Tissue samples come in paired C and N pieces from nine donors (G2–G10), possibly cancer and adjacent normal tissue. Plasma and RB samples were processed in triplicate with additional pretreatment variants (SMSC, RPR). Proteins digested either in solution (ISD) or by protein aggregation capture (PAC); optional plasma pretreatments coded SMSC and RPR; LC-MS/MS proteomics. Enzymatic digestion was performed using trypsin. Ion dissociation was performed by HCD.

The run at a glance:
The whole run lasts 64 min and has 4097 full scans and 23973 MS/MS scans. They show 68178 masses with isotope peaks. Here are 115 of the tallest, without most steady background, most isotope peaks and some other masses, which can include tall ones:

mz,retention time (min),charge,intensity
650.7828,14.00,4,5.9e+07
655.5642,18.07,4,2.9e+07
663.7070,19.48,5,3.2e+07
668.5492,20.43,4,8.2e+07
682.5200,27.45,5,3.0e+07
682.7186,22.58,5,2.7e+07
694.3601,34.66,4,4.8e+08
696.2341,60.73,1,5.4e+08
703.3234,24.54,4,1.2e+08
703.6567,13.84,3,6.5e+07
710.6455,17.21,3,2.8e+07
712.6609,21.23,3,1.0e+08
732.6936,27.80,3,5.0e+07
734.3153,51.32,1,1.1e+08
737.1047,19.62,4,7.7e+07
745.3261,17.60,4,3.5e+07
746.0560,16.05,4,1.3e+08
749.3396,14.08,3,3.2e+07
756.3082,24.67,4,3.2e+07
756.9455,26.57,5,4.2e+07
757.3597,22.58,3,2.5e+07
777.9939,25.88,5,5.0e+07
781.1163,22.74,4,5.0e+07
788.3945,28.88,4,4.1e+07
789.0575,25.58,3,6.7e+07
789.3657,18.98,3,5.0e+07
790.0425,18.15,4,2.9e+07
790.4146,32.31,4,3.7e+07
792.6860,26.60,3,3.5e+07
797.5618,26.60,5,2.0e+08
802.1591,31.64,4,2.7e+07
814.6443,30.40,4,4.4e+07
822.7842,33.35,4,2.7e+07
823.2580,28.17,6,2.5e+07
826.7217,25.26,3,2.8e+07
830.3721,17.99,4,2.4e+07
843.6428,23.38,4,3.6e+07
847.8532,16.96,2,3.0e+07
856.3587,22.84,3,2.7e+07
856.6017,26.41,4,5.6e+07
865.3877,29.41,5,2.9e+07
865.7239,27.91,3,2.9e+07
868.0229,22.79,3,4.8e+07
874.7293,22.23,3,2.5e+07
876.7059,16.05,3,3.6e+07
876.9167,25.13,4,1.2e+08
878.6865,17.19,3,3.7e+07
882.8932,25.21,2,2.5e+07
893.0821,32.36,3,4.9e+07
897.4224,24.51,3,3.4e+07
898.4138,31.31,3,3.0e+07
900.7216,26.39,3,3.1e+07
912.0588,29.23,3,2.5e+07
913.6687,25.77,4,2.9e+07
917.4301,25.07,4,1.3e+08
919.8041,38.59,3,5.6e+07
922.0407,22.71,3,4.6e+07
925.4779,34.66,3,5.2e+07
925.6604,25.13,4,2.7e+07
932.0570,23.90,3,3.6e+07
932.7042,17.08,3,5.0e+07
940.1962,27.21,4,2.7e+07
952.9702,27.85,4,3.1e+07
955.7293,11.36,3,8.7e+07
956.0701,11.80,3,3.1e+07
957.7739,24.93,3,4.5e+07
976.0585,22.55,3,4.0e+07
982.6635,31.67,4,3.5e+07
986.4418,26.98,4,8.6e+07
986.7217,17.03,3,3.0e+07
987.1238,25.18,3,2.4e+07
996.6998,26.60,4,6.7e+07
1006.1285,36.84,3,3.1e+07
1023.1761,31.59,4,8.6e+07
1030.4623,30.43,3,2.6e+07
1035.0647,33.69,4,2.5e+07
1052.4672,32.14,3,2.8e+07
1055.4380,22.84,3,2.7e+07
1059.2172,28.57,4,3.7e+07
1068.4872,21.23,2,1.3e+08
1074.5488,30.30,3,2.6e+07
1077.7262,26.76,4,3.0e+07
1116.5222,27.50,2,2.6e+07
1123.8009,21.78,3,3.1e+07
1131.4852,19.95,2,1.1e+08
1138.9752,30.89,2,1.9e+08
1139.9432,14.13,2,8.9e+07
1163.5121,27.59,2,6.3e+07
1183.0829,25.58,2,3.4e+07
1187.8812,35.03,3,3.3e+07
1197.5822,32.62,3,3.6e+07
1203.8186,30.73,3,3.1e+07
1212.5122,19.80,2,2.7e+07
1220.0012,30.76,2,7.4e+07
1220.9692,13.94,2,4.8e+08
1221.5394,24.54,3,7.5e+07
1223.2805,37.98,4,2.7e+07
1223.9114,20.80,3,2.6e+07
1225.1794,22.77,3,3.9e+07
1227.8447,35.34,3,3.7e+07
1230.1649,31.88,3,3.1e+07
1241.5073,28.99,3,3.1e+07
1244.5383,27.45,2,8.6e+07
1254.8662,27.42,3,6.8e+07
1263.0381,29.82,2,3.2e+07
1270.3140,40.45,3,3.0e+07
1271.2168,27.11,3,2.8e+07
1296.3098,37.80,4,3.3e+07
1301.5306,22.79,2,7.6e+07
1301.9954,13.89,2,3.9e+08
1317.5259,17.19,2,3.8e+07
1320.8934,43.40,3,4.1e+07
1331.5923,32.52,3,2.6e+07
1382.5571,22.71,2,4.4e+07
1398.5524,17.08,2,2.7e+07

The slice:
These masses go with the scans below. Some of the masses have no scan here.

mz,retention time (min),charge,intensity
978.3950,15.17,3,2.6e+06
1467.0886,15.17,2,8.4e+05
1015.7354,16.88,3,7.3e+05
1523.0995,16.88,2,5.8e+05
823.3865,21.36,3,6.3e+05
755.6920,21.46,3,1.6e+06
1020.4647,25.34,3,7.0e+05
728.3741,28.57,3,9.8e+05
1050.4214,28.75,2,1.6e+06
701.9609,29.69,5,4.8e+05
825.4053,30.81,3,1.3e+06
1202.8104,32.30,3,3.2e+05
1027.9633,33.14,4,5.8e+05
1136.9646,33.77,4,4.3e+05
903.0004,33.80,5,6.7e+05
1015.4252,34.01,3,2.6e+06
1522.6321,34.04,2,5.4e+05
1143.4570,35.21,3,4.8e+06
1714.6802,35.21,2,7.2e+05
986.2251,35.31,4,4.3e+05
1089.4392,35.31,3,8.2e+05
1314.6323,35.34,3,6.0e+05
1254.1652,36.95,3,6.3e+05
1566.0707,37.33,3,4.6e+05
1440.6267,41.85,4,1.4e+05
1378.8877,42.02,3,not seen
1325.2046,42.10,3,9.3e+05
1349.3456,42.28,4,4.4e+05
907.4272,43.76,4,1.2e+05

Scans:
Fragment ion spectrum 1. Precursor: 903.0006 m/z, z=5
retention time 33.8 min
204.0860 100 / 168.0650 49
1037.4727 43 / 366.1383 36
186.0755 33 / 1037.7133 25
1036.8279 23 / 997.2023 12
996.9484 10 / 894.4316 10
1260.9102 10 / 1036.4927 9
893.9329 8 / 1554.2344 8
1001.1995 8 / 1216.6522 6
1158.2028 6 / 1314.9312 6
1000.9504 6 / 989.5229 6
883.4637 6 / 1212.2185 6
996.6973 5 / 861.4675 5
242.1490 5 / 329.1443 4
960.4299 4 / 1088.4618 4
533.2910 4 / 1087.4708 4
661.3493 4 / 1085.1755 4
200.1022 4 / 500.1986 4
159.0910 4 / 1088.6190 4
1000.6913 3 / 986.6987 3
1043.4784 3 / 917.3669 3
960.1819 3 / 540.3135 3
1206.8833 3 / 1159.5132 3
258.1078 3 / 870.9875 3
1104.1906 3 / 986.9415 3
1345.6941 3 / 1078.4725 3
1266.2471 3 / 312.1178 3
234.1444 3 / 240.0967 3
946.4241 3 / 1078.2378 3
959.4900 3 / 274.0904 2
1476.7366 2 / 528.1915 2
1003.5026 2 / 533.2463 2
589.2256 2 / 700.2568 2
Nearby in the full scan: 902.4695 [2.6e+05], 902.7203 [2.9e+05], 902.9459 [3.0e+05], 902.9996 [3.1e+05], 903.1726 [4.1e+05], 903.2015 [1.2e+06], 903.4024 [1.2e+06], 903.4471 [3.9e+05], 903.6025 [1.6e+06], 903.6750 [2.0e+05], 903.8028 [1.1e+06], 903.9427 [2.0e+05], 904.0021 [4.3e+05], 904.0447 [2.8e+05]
Interpretation: not identified

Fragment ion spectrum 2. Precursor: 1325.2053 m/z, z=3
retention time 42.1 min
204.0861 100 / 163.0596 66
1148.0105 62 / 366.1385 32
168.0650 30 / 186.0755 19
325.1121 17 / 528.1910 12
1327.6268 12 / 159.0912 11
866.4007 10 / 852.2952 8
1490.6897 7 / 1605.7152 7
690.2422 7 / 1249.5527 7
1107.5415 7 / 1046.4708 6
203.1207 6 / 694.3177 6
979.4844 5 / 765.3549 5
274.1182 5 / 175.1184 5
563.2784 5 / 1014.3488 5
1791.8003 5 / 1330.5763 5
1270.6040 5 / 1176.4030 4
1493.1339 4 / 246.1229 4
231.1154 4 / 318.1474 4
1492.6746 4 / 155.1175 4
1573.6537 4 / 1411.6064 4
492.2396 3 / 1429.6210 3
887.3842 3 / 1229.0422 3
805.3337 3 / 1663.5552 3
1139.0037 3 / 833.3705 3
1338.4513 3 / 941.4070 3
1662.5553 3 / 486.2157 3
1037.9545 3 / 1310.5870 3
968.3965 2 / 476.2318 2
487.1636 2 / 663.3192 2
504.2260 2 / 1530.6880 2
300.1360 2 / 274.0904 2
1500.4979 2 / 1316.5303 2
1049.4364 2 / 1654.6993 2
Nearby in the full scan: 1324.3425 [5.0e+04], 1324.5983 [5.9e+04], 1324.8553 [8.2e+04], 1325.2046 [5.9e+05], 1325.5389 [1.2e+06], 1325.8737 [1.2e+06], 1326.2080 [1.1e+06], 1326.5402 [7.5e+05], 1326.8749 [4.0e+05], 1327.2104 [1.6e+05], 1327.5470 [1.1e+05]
Interpretation: VMSWWDYGYQITAMANR with an N-glycan of about 1882 Da, composition not settled
Chance of being right: 90%
Peak identities:
HexNAc: 204.0861
Y1^2+: 1148.0105
HexHexNAc: 366.1385
HexNAc-2H2O: 168.0650
HexNAc-H2O: 186.0755
Hex2HexNAc: 528.1910
Imm-W: 159.0912
Y2^2+: 1249.5527
Y0^2+: 1046.4708
a2: 203.1207
internal SW: 274.1182
y1: 175.1184
Y3^2+: 1330.5763
y4^2+: 246.1229
b2: 231.1154
b3: 318.1474
b11-18: 1411.6064
b11: 1429.6210
Y3^3+: 887.3842
b6: 805.3337
Y2^3+: 833.3705
Y4^3+: 941.4070
b4-18: 486.2157
b7: 968.3965
a4: 476.2318
y6: 663.3192
b4: 504.2260
b3-18: 300.1360
NeuAc-H2O: 274.0904
b10: 1316.5303

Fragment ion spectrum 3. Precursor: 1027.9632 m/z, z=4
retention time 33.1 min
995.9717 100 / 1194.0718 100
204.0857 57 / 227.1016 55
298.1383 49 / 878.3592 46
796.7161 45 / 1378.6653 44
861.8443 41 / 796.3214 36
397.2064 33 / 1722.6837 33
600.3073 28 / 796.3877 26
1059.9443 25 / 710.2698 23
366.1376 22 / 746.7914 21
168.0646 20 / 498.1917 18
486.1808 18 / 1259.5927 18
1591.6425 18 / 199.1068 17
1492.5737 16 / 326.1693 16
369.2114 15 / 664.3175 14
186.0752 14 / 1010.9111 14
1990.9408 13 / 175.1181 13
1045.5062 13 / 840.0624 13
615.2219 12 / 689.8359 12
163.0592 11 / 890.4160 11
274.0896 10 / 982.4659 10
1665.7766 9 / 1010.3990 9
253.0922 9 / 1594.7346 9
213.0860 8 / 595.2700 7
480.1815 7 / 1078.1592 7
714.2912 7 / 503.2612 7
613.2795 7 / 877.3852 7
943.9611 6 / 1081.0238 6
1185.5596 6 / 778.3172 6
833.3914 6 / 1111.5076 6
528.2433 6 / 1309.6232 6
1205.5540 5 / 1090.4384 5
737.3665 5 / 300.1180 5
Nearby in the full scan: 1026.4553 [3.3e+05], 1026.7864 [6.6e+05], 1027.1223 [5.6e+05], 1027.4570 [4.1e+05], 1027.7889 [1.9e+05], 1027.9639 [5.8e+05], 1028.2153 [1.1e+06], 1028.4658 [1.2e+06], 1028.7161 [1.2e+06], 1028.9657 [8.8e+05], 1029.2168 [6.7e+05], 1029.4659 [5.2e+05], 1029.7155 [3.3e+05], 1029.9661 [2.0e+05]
Interpretation: HDSSAPDPAPDSADEVMPEAVPEVASEPGLESASHPNVDR
Chance of being right: 99%
Peak identities:
y19^2+: 995.9717
y23^2+: 1194.0718
internal PE: 227.1016
internal PEA: 298.1383
b9: 878.3592
y23^3+ isotope: 796.7161
y13: 1378.6653
b17^2+: 861.8443
b16^2+: 796.3214
internal PEAV: 397.2064
b17: 1722.6837
y5: 600.3073
y23^3+: 796.3877
b21^2+: 1059.9443
b7: 710.2698
b15^2+: 746.7914
b5: 498.1917
internal PDSAD: 486.1808
y24^2+: 1259.5927
b16: 1591.6425
internal PE-28: 199.1068
b15: 1492.5737
internal VPE: 326.1693
y19^3+: 664.3175
y19: 1990.9408
y1: 175.1181
y20^2+: 1045.5062
y24^3+: 840.0624
internal PDSADE: 615.2219
y13^2+: 689.8359
y9: 982.4659
y16: 1665.7766
b2: 253.0922
y15: 1594.7346
internal PD: 213.0860
b5-18: 480.1815
internal PEVASE: 613.2795
y21^2+: 1081.0238
y23-17^2+: 1185.5596
y16^2+: 833.3914
y10: 1111.5076
b11: 1090.4384
y6: 737.3665
internal PDS: 300.1180

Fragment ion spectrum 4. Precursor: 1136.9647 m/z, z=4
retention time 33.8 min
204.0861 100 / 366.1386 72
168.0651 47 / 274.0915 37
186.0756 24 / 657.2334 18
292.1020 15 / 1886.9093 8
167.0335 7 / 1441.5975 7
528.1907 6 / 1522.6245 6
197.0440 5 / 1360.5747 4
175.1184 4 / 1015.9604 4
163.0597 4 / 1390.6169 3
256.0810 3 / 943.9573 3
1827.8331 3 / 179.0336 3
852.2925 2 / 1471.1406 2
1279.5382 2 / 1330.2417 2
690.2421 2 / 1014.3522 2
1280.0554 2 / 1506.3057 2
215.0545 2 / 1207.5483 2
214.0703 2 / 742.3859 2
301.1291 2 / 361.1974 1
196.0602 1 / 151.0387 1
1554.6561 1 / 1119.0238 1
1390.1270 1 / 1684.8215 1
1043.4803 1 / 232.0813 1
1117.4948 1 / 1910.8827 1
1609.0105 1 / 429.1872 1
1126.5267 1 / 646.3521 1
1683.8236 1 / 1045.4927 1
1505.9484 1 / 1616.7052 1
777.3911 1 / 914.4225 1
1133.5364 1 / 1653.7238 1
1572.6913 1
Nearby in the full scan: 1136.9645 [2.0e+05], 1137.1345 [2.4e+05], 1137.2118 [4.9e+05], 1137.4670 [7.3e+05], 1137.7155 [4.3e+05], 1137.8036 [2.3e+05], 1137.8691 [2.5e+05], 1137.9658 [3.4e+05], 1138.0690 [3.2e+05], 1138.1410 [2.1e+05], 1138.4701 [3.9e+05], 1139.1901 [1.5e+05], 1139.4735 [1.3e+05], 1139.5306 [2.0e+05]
Interpretation: GTFTDC[Carbamidomethyl]ALANMTEQIR with an N-glycan of about 2717 Da, composition not settled
Chance of being right: 90%
Peak identities:
HexNAc: 204.0861
HexHexNAc: 366.1386
HexNAc-2H2O: 168.0651
NeuAc-H2O: 274.0915
HexNAc-H2O: 186.0756
HexHexNAcNeuAc: 657.2334
NeuAc: 292.1020
Hex2HexNAc: 528.1907
b14-18: 1522.6245
Y5^2+: 1360.5747
y1: 175.1184
Y1^2+: 1015.9604
Y0: 1827.8331
Y4^2+: 1279.5382
Y2^2+: 1117.4948
y5: 646.3521
y6: 777.3911
Y0^2+: 914.4225
b15: 1653.7238

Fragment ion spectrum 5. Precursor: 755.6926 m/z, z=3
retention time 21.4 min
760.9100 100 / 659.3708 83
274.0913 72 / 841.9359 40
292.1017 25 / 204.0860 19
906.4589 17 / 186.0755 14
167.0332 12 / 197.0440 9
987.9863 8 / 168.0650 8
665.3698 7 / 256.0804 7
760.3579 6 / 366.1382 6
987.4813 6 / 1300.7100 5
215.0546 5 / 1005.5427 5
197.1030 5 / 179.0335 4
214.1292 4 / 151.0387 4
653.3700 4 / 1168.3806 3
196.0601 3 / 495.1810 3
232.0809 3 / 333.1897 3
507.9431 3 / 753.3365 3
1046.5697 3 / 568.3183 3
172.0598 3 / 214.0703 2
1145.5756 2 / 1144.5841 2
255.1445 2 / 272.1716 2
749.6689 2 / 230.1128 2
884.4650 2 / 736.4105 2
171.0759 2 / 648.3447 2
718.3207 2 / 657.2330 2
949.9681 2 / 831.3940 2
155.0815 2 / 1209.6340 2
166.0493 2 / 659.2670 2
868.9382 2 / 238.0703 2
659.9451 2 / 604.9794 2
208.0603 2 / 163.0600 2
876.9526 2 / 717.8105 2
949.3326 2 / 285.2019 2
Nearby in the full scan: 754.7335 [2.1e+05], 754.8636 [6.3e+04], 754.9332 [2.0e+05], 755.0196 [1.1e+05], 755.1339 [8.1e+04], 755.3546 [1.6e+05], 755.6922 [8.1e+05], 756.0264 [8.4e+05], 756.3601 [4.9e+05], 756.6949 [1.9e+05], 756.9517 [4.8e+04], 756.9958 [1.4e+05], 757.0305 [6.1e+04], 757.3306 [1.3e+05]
Interpretation: GRVPT[Glycan:O-HexNAc1Hex1NeuAc2]AAPPAQPR
Chance of being right: 90%
Peak identities:
Y1^2+: 760.9100
Y0^2+: 659.3708
NeuAc-H2O: 274.0913
NeuAc: 292.1017
HexNAc: 204.0860
HexNAc-H2O: 186.0755
HexNAc-2H2O: 168.0650
y6: 665.3698
HexHexNAc: 366.1382
y10: 1005.5427
b2-17: 197.1030
b2: 214.1292
b7: 653.3700
y6^2+: 333.1897
b11: 1046.5697
y5: 568.3183
y2-17: 255.1445
y2: 272.1716
y7: 736.4105
y6-17: 648.3447
HexHexNAcNeuAc: 657.2330
a3: 285.2019

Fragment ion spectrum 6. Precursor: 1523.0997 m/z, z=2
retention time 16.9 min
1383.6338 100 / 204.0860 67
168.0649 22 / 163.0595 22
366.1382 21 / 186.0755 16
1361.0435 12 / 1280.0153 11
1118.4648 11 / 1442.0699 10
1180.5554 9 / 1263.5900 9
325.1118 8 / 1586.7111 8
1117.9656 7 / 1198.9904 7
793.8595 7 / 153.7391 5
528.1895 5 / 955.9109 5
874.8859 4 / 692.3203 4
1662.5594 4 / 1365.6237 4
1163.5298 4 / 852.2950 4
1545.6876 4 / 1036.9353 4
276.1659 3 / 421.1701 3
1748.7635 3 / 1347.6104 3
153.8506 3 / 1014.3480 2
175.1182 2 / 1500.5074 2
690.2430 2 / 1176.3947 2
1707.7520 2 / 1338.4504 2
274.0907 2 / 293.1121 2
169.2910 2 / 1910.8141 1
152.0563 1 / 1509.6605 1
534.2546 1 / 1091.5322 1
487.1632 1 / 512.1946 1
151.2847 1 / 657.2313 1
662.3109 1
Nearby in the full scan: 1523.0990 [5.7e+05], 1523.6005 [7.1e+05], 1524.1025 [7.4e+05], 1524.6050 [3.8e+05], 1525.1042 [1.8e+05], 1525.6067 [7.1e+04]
Interpretation: YEQLQNETR with an N-glycan of about 1865 Da, composition not settled
Chance of being right: 90%
Peak identities:
Y1: 1383.6338
HexNAc: 204.0860
HexNAc-2H2O: 168.0649
HexHexNAc: 366.1382
HexNAc-H2O: 186.0755
Y0: 1180.5554
Y2: 1586.7111
Y2^2+: 793.8595
Hex2HexNAc: 528.1895
Y4^2+: 955.9109
Y3^2+: 874.8859
Y1^2+: 692.3203
Y5^2+: 1036.9353
y2: 276.1659
b3: 421.1701
Y3: 1748.7635
y1: 175.1182
b2: 293.1121
Y4: 1910.8141
b4: 534.2546
b5: 662.3109

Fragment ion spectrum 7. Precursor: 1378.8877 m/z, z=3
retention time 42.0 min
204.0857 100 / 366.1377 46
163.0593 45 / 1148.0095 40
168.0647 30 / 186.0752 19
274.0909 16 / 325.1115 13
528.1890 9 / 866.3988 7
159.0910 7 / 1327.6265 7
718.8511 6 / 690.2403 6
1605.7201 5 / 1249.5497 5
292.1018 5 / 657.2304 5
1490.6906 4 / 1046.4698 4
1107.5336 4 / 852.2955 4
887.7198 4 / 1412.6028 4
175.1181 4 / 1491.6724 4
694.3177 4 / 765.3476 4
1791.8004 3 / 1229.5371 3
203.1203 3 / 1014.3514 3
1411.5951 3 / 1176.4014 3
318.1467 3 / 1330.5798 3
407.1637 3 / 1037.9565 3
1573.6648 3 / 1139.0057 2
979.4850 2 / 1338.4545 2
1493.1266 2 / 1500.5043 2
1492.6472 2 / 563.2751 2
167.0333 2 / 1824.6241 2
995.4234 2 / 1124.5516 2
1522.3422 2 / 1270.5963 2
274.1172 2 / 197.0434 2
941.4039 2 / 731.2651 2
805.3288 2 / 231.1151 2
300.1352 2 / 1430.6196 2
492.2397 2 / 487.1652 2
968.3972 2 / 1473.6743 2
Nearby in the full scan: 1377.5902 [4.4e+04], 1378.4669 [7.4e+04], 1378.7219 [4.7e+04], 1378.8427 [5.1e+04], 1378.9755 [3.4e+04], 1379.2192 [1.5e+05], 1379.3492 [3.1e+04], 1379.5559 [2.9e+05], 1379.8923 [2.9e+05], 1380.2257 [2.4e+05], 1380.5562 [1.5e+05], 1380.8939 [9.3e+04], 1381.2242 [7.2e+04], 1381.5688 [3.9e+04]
Interpretation: VMSWWDYGYQITAMANR, glycosylated (about 2043 Da of glycan, composition uncertain)
Chance of being right: 90%
Peak identities:
HexNAc: 204.0857
HexHexNAc: 366.1377
Y1^2+: 1148.0095
HexNAc-2H2O: 168.0647
HexNAc-H2O: 186.0752
NeuAc-H2O: 274.0909
Hex2HexNAc: 528.1890
Imm-W: 159.0910
Y2^2+: 1249.5497
NeuAc: 292.1018
HexHexNAcNeuAc: 657.2304
Y0^2+: 1046.4698
b11-17: 1412.6028
y1: 175.1181
a2: 203.1203
b11-18: 1411.5951
b3: 318.1467
Y3^2+: 1330.5798
Y5^3+: 995.4234
y10: 1124.5516
internal SW: 274.1172
Y4^3+: 941.4039
b6: 805.3288
b2: 231.1151
b3-18: 300.1352
b7: 968.3972

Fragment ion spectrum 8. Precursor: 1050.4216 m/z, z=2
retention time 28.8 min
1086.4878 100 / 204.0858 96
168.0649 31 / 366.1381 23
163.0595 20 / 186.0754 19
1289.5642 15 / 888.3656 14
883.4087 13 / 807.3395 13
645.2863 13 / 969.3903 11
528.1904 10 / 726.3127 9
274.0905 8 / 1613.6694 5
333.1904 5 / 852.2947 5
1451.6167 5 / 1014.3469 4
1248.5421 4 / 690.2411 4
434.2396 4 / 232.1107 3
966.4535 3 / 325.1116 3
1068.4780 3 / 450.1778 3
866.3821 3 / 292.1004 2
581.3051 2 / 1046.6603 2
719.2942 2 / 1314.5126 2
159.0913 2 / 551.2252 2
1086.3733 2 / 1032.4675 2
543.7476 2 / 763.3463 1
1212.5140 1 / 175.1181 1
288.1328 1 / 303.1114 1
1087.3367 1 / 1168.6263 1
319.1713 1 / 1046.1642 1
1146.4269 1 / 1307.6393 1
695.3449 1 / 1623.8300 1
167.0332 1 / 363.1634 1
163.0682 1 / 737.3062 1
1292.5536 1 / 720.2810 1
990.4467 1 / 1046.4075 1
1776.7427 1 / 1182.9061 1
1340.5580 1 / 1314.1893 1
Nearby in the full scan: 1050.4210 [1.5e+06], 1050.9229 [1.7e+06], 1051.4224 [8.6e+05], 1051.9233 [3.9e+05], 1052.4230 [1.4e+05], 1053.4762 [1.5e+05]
Interpretation: GMNFTWK plus an N-glycan near 1216 Da; its composition is open
Chance of being right: 90%
Peak identities:
Y1: 1086.4878
HexNAc: 204.0858
HexNAc-2H2O: 168.0649
HexHexNAc: 366.1381
HexNAc-H2O: 186.0754
Y2: 1289.5642
Y5^2+: 888.3656
Y0: 883.4087
Y4^2+: 807.3395
Y2^2+: 645.2863
Hex2HexNAc: 528.1904
Y3^2+: 726.3127
Y4: 1613.6694
y2: 333.1904
Y3: 1451.6167
y3: 434.2396
b4: 450.1778
y4: 581.3051
b6-18: 719.2942
Imm-W: 159.0913
b5: 551.2252
Y1^2+: 543.7476
internal TW: 288.1328
b3: 303.1114
y5: 695.3449
internal NFT: 363.1634
b6: 737.3062
b6-17: 720.2810

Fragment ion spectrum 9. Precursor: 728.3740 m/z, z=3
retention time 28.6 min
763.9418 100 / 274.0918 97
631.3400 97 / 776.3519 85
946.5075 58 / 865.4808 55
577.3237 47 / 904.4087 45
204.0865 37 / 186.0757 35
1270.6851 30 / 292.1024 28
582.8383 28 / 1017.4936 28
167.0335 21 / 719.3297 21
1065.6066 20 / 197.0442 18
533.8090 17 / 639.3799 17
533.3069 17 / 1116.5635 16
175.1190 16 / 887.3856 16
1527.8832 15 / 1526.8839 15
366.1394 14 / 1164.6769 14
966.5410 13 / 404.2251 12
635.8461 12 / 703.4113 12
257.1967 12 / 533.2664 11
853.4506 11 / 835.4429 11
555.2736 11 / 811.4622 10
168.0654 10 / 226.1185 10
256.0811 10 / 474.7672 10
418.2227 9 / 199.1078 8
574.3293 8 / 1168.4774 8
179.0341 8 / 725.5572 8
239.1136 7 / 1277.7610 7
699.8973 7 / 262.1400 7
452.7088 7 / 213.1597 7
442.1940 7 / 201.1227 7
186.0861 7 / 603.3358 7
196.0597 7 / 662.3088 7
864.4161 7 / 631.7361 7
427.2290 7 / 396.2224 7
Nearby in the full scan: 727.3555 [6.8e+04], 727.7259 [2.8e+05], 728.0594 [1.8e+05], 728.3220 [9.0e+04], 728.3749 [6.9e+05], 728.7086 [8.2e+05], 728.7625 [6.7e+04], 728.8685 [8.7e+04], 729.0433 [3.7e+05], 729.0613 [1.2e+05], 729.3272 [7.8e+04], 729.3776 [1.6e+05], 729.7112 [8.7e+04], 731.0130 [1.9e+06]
Interpretation: KKPT[Glycan:O-HexNAc1Hex1NeuAc1]ENIIIDLDK
Chance of being right: 90%
Peak identities:
Y0^2+: 763.9418
NeuAc-H2O: 274.0918
Y1^2+: 865.4808
Y1^3+: 577.3237
HexNAc: 204.0865
HexNAc-H2O: 186.0757
y11: 1270.6851
NeuAc: 292.1024
Y0 isotope: 1527.8832
Y0: 1526.8839
HexHexNAc: 366.1394
y11^2+: 635.8461
b2: 257.1967
internal PTENI: 555.2736
b7: 811.4622
HexNAc-2H2O: 168.0654
y12^2+: 699.8973
y2: 262.1400
internal PTEN: 442.1940
y5: 603.3358

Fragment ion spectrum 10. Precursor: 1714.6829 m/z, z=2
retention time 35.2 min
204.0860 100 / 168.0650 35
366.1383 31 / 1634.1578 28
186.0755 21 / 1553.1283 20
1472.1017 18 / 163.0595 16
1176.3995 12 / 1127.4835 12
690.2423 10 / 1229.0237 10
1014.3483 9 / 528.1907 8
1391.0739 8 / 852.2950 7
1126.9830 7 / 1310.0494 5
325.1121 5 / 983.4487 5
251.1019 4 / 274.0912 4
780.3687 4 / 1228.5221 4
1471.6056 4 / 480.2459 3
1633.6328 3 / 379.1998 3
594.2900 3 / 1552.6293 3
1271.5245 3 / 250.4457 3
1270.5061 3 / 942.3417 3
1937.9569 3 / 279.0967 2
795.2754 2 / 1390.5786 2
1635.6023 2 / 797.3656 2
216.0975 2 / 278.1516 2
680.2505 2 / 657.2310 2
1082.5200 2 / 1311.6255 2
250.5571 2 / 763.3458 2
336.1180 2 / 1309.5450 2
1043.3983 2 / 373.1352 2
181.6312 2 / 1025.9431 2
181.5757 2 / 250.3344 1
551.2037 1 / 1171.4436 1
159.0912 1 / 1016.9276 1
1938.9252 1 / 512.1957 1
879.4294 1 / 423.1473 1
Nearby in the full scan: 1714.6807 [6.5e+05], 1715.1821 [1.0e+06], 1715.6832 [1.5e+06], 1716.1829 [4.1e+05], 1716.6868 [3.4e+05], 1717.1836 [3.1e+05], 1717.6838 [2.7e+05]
Interpretation: DYGSQEDFTQVWNTTMK carrying about 1378 Da of N-glycan of unsettled composition
Chance of being right: 90%
Peak identities:
HexNAc: 204.0860
HexNAc-2H2O: 168.0650
HexHexNAc: 366.1383
HexNAc-H2O: 186.0755
Y1^2+ isotope: 1127.4835
Y2^2+ isotope: 1229.0237
Hex2HexNAc: 528.1907
Y1^2+: 1126.9830
a2: 251.1019
y6: 780.3687
Y2^2+: 1228.5221
Y5^2+: 1471.6056
y4: 480.2459
y3: 379.1998
y5: 594.2900
b13-18: 1552.6293
b11: 1270.5061
b8: 942.3417
b2: 279.0967
b7: 795.2754
Y4^2+: 1390.5786
internal SQ: 216.0975
y2: 278.1516
b6: 680.2505
y6-17: 763.3458
b3: 336.1180
Y3^2+: 1309.5450
b9: 1043.3983
internal QED: 373.1352
b5: 551.2037
b10: 1171.4436
Imm-W: 159.0912
y7: 879.4294
b4: 423.1473

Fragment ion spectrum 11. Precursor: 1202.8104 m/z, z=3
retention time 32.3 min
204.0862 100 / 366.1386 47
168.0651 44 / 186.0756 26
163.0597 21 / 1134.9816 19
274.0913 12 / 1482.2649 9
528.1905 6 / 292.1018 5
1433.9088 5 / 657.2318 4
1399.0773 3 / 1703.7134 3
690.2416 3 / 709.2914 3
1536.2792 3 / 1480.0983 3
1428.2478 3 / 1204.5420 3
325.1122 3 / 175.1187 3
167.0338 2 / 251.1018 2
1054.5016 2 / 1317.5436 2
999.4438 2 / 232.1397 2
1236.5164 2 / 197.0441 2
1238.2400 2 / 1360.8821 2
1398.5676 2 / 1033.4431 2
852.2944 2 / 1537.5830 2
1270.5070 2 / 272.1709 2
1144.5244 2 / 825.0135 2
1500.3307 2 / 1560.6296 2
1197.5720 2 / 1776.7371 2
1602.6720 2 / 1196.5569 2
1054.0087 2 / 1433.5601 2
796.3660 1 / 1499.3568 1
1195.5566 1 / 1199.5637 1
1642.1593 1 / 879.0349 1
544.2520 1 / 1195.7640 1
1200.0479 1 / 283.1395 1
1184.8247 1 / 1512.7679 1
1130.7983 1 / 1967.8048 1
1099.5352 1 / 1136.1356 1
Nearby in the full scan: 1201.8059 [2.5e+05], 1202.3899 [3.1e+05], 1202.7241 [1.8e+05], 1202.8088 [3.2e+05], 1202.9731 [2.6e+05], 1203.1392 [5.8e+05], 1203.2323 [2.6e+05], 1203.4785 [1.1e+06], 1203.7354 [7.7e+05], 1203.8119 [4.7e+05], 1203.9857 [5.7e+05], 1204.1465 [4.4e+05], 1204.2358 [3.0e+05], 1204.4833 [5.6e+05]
Interpretation: not identified

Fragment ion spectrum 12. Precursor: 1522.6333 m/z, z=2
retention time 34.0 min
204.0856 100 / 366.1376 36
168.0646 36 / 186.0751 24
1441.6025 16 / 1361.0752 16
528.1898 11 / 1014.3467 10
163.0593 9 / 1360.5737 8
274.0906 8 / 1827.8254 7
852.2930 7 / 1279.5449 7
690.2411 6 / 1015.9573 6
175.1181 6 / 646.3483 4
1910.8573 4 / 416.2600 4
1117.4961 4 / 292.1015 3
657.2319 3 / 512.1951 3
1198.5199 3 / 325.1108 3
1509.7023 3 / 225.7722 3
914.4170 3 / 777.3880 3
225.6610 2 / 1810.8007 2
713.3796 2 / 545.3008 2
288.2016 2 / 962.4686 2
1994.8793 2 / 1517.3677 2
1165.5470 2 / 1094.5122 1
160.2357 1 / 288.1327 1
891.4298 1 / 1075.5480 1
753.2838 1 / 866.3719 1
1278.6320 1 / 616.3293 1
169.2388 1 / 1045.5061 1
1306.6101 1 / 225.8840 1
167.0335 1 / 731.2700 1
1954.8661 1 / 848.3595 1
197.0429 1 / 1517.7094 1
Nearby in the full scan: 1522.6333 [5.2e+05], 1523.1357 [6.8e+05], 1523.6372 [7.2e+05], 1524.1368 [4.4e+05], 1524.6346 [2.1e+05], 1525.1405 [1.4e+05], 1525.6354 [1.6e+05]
Interpretation: GTFTDC[Carbamidomethyl]ALANMTEQIR, glycosylated (about 1216 Da of glycan, composition uncertain)
Chance of being right: 90%
Peak identities:
HexNAc: 204.0856
HexHexNAc: 366.1376
HexNAc-2H2O: 168.0646
HexNAc-H2O: 186.0751
Y5^2+ isotope: 1361.0752
Hex2HexNAc: 528.1898
Y5^2+: 1360.5737
Y0: 1827.8254
Y4^2+: 1279.5449
Y1^2+: 1015.9573
y1: 175.1181
y5: 646.3483
y3: 416.2600
Y2^2+: 1117.4961
Y3^2+: 1198.5199
Y0^2+: 914.4170
y6: 777.3880
y4: 545.3008
y2: 288.2016
y8: 962.4686
b3-18: 288.1327
y7: 891.4298
y9: 1075.5480
b7: 753.2838
b8: 866.3719
y11: 1306.6101
b8-18: 848.3595

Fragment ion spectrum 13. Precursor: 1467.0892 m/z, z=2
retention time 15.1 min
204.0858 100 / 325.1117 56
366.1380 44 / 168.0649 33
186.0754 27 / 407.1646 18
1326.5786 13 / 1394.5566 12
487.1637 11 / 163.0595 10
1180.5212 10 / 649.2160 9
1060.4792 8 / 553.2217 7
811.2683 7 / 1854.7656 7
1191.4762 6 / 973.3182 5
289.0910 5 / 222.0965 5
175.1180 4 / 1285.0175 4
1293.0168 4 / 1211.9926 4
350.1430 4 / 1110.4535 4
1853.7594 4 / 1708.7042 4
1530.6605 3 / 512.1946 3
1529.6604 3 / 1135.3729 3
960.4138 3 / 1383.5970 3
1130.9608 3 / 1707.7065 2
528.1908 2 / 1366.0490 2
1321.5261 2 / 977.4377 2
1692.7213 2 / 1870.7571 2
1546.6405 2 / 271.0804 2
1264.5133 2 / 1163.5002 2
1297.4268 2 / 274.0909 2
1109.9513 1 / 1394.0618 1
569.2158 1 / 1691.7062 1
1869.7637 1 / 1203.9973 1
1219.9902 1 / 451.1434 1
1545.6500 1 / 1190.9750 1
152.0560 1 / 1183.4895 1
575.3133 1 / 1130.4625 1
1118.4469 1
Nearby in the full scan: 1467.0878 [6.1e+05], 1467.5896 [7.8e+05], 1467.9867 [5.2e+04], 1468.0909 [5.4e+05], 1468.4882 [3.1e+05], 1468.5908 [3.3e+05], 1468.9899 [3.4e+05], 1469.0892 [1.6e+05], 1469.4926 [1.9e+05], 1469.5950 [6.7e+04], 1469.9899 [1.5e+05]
Interpretation: C[Carbamidomethyl]GANGTIER plus an N-glycan near 1956 Da; its composition is open
Chance of being right: 90%
Peak identities:
HexNAc: 204.0858
HexHexNAc: 366.1380
HexNAc-2H2O: 168.0649
HexNAc-H2O: 186.0754
Y1+Fuc: 1326.5786
Y1: 1180.5212
b3: 289.0910
y1: 175.1180
Y4 isotope: 1708.7042
Y2+Fuc isotope: 1530.6605
HexHexNAcFuc: 512.1946
Y2+Fuc: 1529.6604
Y2: 1383.5970
Y4: 1707.7065
Hex2HexNAc: 528.1908
Y0: 977.4377
Y5 isotope: 1870.7571
Y3 isotope: 1546.6405
Y5: 1869.7637
Y3: 1545.6500
y5: 575.3133

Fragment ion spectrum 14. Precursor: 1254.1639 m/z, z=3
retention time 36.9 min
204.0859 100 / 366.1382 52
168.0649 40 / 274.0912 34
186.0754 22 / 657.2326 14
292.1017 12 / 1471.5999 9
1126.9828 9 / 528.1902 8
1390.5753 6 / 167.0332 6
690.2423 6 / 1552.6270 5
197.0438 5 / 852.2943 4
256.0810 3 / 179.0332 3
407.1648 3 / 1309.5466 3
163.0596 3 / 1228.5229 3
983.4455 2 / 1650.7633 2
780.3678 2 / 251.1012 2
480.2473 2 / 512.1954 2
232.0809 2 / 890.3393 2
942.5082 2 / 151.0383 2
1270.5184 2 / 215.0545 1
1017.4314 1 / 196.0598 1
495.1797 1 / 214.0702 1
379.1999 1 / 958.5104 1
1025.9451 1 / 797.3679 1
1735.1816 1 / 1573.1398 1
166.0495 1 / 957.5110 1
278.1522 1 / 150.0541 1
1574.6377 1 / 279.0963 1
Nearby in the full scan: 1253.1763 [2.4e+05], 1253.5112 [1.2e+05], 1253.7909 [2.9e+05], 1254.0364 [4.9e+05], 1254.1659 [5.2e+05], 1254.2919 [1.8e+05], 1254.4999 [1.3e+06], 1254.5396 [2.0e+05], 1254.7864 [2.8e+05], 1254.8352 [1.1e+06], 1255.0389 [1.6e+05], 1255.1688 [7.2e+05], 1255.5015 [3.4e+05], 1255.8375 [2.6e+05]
Interpretation: DYGSQEDFTQVWNTTMK carrying about 1711 Da of N-glycan of unsettled composition
Chance of being right: 90%
Peak identities:
HexNAc: 204.0859
HexHexNAc: 366.1382
HexNAc-2H2O: 168.0649
NeuAc-H2O: 274.0912
HexNAc-H2O: 186.0754
HexHexNAcNeuAc: 657.2326
NeuAc: 292.1017
Y5^2+: 1471.5999
Y1^2+: 1126.9828
Hex2HexNAc: 528.1902
Y4^2+: 1390.5753
b13-18: 1552.6270
Y3^2+: 1309.5466
Y2^2+: 1228.5229
y6: 780.3678
a2: 251.1012
y4: 480.2473
b11: 1270.5184
y3: 379.1999
y2: 278.1522
b2: 279.0963

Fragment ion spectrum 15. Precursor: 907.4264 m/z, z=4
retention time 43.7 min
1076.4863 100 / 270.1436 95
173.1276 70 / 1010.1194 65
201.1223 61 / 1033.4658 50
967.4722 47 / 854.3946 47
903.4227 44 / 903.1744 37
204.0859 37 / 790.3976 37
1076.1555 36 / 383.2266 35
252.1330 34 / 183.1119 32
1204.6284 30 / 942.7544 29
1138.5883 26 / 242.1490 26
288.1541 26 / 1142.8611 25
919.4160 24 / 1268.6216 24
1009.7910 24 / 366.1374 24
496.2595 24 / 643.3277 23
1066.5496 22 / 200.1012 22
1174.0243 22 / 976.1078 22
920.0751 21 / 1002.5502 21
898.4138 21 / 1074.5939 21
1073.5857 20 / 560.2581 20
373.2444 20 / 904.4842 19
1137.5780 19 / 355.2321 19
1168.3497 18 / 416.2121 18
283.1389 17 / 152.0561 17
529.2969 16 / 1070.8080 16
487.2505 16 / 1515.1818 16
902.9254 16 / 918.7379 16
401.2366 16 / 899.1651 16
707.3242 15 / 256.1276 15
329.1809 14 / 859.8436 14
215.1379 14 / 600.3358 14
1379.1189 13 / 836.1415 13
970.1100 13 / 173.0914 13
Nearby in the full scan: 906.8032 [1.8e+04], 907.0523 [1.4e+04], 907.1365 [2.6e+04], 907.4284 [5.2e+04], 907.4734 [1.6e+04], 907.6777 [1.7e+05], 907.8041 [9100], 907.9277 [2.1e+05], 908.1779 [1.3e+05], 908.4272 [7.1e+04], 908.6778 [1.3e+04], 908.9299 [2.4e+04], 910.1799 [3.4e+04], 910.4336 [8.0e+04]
Interpretation: ISSIQATTAAGSGHPTSC[Carbamidomethyl]C[Carbamidomethyl]SAAEIMAVLFFHTM[Oxidation]R
Chance of being right: 90%
Peak identities:
y30^3+ isotope: 1076.4863
b3-18: 270.1436
a2: 173.1276
y28^3+ isotope: 1010.1194
b2: 201.1223
y29^3+: 1033.4658
y7: 967.4722
y6: 854.3946
p-17^4+ isotope: 903.4227
p-17^4+: 903.1744
y6-64: 790.3976
y30^3+: 1076.1555
b4-18: 383.2266
b2-18: 183.1119
y10-64: 1204.6284
y9 isotope: 1138.5883
internal IQ: 242.1490
b3: 288.1541
y32^3+: 1142.8611
y10: 1268.6216
y28^3+: 1009.7910
y4-64: 496.2595
y5-64: 643.3277
y8: 1066.5496
internal QA: 200.1012
y27^3+: 976.1078
y8-64: 1002.5502
y9-64 isotope: 1074.5939
y9-64: 1073.5857
y4: 560.2581
a4: 373.2444
y9: 1137.5780
internal SSIQ: 416.2121
b5: 529.2969
p-18^4+: 902.9254
y25^3+: 918.7379
b4: 401.2366
y5: 707.3242
internal SIQ: 329.1809
b6: 600.3358
internal AT: 173.0914

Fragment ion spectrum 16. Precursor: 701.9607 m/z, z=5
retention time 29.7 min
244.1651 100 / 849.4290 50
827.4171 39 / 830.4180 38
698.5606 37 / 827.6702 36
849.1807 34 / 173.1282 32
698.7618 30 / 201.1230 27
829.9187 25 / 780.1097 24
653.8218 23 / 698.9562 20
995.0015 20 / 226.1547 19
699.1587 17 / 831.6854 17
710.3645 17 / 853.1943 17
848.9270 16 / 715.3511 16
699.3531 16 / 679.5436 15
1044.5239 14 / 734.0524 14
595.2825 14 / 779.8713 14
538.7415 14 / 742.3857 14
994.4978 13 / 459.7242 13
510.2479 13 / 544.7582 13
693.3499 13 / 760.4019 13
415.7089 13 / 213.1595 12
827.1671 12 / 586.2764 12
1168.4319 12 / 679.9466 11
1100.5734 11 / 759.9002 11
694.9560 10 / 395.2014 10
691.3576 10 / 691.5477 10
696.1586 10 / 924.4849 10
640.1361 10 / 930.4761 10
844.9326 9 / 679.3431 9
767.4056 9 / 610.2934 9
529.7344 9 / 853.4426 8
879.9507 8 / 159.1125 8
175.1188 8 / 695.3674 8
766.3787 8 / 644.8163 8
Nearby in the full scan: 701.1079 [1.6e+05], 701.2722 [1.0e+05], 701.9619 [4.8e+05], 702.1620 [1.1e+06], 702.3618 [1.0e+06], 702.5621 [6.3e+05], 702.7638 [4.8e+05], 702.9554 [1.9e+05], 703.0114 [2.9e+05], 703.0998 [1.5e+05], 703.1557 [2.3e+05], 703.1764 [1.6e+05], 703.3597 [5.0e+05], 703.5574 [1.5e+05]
Interpretation: LSGGHSLHETSTVLVETVTKSSSSRGSSYSSIPK
Chance of being right: 90%
Peak identities:
y2: 244.1651
y16^2+ isotope: 830.4180
p-17^5+: 698.5606
a2: 173.1282
p-17^5+ isotope: 698.7618
b2: 201.1230
y16^2+: 829.9187
b13^2+: 653.8218
p-17^5+ 2nd isotope: 698.9562
y19^2+ isotope: 995.0015
y2-18: 226.1547
p-17^5+ 3rd isotope: 699.1587
b14^2+: 710.3645
y14^2+: 715.3511
y33^5+ isotope: 679.5436
y21^3+: 734.0524
b12-18^2+: 595.2825
y19^2+: 994.4978
b9^2+: 459.7242
b10^2+: 510.2479
b11-18^2+: 544.7582
b15^2+ isotope: 760.4019
y21^2+: 1100.5734
b15^2+: 759.9002
b8^2+: 395.2014
b18^2+: 924.4849
y33^5+: 679.3431
b13-18^2+: 644.8163

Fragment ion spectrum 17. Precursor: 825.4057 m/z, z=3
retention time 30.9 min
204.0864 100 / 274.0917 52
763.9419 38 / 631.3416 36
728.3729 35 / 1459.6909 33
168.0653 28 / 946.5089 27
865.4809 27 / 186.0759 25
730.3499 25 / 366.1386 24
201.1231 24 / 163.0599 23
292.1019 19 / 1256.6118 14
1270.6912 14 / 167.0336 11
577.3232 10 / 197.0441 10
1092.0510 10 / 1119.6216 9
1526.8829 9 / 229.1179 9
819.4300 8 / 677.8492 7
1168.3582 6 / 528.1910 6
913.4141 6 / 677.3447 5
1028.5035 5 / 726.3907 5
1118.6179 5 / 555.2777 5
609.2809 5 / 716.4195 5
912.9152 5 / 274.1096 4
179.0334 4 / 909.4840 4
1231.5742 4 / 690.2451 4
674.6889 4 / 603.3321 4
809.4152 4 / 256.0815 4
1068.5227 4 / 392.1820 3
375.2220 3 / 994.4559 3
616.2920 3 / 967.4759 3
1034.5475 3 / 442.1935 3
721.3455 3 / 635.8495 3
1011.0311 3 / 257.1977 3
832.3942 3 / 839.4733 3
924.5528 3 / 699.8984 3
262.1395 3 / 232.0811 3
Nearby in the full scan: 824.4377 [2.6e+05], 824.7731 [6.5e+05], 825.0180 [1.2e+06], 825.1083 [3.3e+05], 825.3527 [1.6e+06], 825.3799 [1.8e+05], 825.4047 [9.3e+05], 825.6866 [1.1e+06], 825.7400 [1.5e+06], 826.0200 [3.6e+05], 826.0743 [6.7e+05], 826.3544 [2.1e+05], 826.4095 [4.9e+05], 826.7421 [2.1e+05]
Interpretation: KKPT[Glycan:O-HexNAc1Hex1NeuAc2]ENIIIDLDK
Chance of being right: 90%
Peak identities:
HexNAc: 204.0864
NeuAc-H2O: 274.0917
Y0^2+: 763.9419
HexNAc-2H2O: 168.0653
Y1^2+: 865.4809
HexNAc-H2O: 186.0759
HexHexNAc: 366.1386
internal ID-28: 201.1231
NeuAc: 292.1019
y11: 1270.6912
Y1^3+: 577.3232
Y0: 1526.8829
internal ID: 229.1179
internal PTENI: 555.2777
y6: 716.4195
y5: 603.3321
y3: 375.2220
internal PTEN: 442.1935
y11^2+: 635.8495
b2: 257.1977
b8: 924.5528
y12^2+: 699.8984
y2: 262.1395

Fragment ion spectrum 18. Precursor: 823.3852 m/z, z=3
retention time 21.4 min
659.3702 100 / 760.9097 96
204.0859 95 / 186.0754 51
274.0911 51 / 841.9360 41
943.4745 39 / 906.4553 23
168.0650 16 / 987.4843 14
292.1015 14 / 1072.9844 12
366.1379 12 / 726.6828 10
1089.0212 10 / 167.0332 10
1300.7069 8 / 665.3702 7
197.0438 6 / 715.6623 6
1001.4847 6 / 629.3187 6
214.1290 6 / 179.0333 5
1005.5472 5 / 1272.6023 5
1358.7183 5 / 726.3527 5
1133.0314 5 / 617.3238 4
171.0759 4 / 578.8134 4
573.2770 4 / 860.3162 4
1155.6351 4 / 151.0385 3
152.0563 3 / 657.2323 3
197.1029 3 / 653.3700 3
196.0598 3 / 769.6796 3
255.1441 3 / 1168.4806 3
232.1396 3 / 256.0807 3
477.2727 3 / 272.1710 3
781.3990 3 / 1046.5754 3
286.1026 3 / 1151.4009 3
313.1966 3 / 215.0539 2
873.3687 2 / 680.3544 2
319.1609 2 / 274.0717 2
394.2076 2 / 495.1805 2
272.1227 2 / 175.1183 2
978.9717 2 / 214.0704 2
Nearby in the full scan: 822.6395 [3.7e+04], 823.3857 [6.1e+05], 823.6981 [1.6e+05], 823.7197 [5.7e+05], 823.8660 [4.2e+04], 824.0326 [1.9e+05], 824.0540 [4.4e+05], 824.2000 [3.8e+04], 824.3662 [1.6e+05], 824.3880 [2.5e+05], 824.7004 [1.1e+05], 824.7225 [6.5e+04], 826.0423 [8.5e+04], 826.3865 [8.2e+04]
Interpretation: GRVPT[Glycan:O-HexNAc2Hex1NeuAc2]AAPPAQPR
Chance of being right: 90%
Peak identities:
Y0^2+: 659.3702
Y1^2+: 760.9097
HexNAc: 204.0859
HexNAc-H2O: 186.0754
NeuAc-H2O: 274.0911
HexNAc-2H2O: 168.0650
NeuAc: 292.1015
HexHexNAc: 366.1379
y6: 665.3702
b2: 214.1290
y10: 1005.5472
HexHexNAcNeuAc: 657.2323
b2-17: 197.1029
b7: 653.3700
y2-17: 255.1441
y2: 272.1710
b11: 1046.5754
b3: 313.1966
internal PPAQ: 394.2076
y1: 175.1183

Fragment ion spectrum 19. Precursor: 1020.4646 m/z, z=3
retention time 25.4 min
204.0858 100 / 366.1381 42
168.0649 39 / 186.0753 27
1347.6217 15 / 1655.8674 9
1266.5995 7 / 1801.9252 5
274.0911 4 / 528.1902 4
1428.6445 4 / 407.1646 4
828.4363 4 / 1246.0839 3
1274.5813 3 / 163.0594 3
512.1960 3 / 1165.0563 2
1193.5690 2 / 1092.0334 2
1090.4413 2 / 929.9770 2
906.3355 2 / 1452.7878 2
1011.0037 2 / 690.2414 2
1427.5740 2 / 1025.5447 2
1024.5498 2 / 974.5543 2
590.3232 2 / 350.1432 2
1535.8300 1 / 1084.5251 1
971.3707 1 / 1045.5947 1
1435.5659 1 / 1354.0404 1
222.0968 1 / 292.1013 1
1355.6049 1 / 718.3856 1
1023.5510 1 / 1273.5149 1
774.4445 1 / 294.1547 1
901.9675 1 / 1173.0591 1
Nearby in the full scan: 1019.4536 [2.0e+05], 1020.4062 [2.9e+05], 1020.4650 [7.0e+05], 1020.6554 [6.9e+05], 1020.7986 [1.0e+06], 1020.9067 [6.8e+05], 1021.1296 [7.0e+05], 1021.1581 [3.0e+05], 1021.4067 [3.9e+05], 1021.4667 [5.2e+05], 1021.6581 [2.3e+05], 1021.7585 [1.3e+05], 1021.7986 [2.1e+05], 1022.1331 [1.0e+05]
Interpretation: GVHNASLALSASIGR carrying about 1607 Da of N-glycan of unsettled composition
Chance of being right: 90%
Peak identities:
HexNAc: 204.0858
HexHexNAc: 366.1381
HexNAc-2H2O: 168.0649
HexNAc-H2O: 186.0753
Y1: 1655.8674
Y1+Fuc: 1801.9252
Hex2HexNAc: 528.1902
Y1^2+: 828.4363
HexHexNAcFuc: 512.1960
Y4^2+: 1092.0334
Y2^2+: 929.9770
Y0: 1452.7878
Y3^2+: 1011.0037
y10: 974.5543
y6: 590.3232
y11: 1045.5947
y8: 774.4445
b3: 294.1547
Y5^2+: 1173.0591

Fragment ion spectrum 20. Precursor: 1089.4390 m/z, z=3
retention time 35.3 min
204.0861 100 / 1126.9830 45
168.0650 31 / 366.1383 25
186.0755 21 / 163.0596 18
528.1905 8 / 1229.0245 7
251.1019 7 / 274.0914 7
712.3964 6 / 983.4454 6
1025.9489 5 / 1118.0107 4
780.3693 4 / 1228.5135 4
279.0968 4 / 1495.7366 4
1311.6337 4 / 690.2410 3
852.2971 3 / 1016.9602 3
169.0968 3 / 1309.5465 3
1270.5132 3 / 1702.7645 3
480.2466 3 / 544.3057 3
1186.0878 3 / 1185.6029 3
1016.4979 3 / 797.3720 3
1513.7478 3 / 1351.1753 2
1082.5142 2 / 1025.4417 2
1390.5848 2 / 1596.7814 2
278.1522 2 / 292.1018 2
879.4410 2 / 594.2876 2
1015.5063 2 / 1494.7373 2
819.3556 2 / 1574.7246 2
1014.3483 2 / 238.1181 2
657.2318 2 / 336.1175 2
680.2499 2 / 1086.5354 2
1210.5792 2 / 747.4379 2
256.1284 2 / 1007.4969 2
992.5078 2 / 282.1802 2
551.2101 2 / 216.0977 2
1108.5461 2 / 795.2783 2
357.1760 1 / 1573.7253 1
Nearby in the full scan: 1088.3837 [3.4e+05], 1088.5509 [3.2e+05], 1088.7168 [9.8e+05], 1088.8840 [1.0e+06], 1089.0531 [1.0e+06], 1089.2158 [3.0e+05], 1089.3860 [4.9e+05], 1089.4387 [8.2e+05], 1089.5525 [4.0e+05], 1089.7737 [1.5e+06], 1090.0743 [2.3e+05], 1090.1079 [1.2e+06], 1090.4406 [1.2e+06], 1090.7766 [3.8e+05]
Interpretation: DYGSQEDFTQVWNTTMK, glycosylated (about 1216 Da of glycan, composition uncertain)
Chance of being right: 90%
Peak identities:
HexNAc: 204.0861
Y1^2+: 1126.9830
HexNAc-2H2O: 168.0650
HexHexNAc: 366.1383
HexNAc-H2O: 186.0755
Hex2HexNAc: 528.1905
Y2^2+ isotope: 1229.0245
a2: 251.1019
Y0^2+ isotope: 1025.9489
y6: 780.3693
Y2^2+: 1228.5135
b2: 279.0968
Y3^2+: 1309.5465
b11: 1270.5132
y4: 480.2466
Y0^2+: 1025.4417
Y4^2+: 1390.5848
y2: 278.1522
y7: 879.4410
y5: 594.2876
Y2^3+: 819.3556
b3: 336.1175
b6: 680.2499
y8: 1007.4969
b5: 551.2101
internal SQ: 216.0977
y9: 1108.5461
b7: 795.2783

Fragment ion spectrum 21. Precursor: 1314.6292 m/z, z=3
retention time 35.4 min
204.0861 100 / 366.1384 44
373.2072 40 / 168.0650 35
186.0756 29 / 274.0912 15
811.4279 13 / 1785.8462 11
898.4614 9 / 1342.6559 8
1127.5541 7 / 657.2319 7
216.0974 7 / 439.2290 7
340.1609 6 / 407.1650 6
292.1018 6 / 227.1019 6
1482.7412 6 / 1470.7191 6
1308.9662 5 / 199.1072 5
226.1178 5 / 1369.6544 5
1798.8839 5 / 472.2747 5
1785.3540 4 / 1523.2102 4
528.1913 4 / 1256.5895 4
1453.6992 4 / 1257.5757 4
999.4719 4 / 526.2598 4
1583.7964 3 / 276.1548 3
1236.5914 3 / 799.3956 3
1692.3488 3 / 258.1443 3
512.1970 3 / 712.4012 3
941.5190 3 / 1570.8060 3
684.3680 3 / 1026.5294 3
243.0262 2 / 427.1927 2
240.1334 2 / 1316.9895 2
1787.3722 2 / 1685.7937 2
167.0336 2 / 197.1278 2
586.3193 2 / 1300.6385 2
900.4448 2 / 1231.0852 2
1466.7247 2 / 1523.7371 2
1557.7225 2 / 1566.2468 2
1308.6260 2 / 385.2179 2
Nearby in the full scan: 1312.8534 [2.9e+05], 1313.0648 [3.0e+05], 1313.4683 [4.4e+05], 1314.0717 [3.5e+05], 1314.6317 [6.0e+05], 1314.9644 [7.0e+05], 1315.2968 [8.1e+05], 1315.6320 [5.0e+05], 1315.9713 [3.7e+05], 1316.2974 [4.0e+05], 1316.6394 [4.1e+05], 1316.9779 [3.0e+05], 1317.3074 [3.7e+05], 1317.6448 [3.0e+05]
Interpretation: KQQGLEDAEQELLSDDASSVSQIQSQTQSPQNVPEK
Chance of being right: 99%
Peak identities:
y3: 373.2072
y7: 811.4279
b33^2+ isotope: 1785.8462
y8: 898.4614
y12: 1342.6559
internal PQNV: 439.2290
internal PQN: 340.1609
b13: 1482.7412
y13: 1470.7191
p-17^3+: 1308.9662
b12: 1369.6544
y16: 1798.8839
y4: 472.2747
b33^2+: 1785.3540
b11: 1256.5895
y13-17: 1453.6992
b9: 999.4719
y14: 1583.7964
y2: 276.1548
b23^2+: 1236.5914
b7: 799.3956
y2-18: 258.1443
b6: 684.3680
y9: 1026.5294
internal SPQN: 427.1927
b2-17: 240.1334
y31-17^2+: 1685.7937
y5: 586.3193
b29-17^2+: 1557.7225
b29^2+: 1566.2468
p-18^3+: 1308.6260
b3: 385.2179

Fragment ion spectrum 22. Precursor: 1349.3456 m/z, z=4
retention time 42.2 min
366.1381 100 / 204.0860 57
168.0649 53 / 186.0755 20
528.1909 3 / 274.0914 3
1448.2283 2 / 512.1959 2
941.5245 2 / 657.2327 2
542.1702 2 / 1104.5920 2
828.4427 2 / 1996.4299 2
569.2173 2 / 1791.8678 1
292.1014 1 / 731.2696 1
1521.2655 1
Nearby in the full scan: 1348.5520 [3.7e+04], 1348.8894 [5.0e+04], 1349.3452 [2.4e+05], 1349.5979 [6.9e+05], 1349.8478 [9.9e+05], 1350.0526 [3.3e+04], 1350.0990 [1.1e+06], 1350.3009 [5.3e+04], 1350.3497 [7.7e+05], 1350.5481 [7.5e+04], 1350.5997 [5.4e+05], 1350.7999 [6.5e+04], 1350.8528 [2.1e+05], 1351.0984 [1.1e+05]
Interpretation: unidentified

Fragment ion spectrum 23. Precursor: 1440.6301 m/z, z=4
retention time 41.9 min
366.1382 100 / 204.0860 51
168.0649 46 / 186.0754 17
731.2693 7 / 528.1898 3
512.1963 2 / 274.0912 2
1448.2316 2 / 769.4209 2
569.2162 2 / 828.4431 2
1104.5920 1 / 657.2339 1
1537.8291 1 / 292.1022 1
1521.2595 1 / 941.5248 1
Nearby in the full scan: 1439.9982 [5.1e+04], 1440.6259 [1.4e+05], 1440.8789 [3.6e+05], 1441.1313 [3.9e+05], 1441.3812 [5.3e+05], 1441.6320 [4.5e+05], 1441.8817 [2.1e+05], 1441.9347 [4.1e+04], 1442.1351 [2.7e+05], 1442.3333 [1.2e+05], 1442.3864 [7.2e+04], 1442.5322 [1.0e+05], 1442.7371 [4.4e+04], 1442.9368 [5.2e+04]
Interpretation: no reliable match

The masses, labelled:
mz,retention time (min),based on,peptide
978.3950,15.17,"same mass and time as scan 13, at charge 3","C[Carbamidomethyl]GANGTIER with an N-glycan of about 1956 Da, composition not settled"
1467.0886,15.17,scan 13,C[Carbamidomethyl]GANGTIER plus an N-glycan near 1956 Da; its composition is open
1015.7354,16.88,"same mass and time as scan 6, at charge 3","YEQLQNETR, glycosylated (about 1865 Da of glycan, composition uncertain)"
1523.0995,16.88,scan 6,YEQLQNETR plus an N-glycan near 1865 Da; its composition is open
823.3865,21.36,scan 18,GRVPT[Glycan:O-HexNAc2Hex1NeuAc2]AAPPAQPR
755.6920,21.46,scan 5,GRVPT[Glycan:O-HexNAc1Hex1NeuAc2]AAPPAQPR
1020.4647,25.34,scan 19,"GVHNASLALSASIGR, glycosylated (about 1607 Da of glycan, composition uncertain)"
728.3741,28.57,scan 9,KKPT[Glycan:O-HexNAc1Hex1NeuAc1]ENIIIDLDK
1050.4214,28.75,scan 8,GMNFTWK plus an N-glycan near 1216 Da; its composition is open
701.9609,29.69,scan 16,LSGGHSLHETSTVLVETVTKSSSSRGSSYSSIPK
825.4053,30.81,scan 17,KKPT[Glycan:O-HexNAc1Hex1NeuAc2]ENIIIDLDK
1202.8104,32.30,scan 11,unknown
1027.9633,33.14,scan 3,HDSSAPDPAPDSADEVMPEAVPEVASEPGLESASHPNVDR
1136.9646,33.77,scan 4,GTFTDC[Carbamidomethyl]ALANMTEQIR carrying about 2717 Da of N-glycan of unsettled composition
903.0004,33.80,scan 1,unknown
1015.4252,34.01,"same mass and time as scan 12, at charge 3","GTFTDC[Carbamidomethyl]ALANMTEQIR with an N-glycan of about 1216 Da, composition not settled"
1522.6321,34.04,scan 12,"GTFTDC[Carbamidomethyl]ALANMTEQIR with an N-glycan of about 1216 Da, composition not settled"
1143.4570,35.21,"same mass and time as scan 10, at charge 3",DYGSQEDFTQVWNTTMK carrying about 1378 Da of N-glycan of unsettled composition
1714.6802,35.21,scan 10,"DYGSQEDFTQVWNTTMK, glycosylated (about 1378 Da of glycan, composition uncertain)"
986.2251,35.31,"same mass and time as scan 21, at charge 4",KQQGLEDAEQELLSDDASSVSQIQSQTQSPQNVPEK
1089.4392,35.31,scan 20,"DYGSQEDFTQVWNTTMK with an N-glycan of about 1216 Da, composition not settled"
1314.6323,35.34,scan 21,KQQGLEDAEQELLSDDASSVSQIQSQTQSPQNVPEK
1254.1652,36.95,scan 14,DYGSQEDFTQVWNTTMK plus an N-glycan near 1711 Da; its composition is open
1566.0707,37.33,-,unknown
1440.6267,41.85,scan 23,unknown
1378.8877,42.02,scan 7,"VMSWWDYGYQITAMANR, glycosylated (about 2043 Da of glycan, composition uncertain)"
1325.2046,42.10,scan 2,"VMSWWDYGYQITAMANR with an N-glycan of about 1882 Da, composition not settled"
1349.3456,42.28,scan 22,unknown
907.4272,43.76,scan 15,ISSIQATTAAGSGHPTSC[Carbamidomethyl]C[Carbamidomethyl]SAAEIMAVLFFHTM[Oxidation]R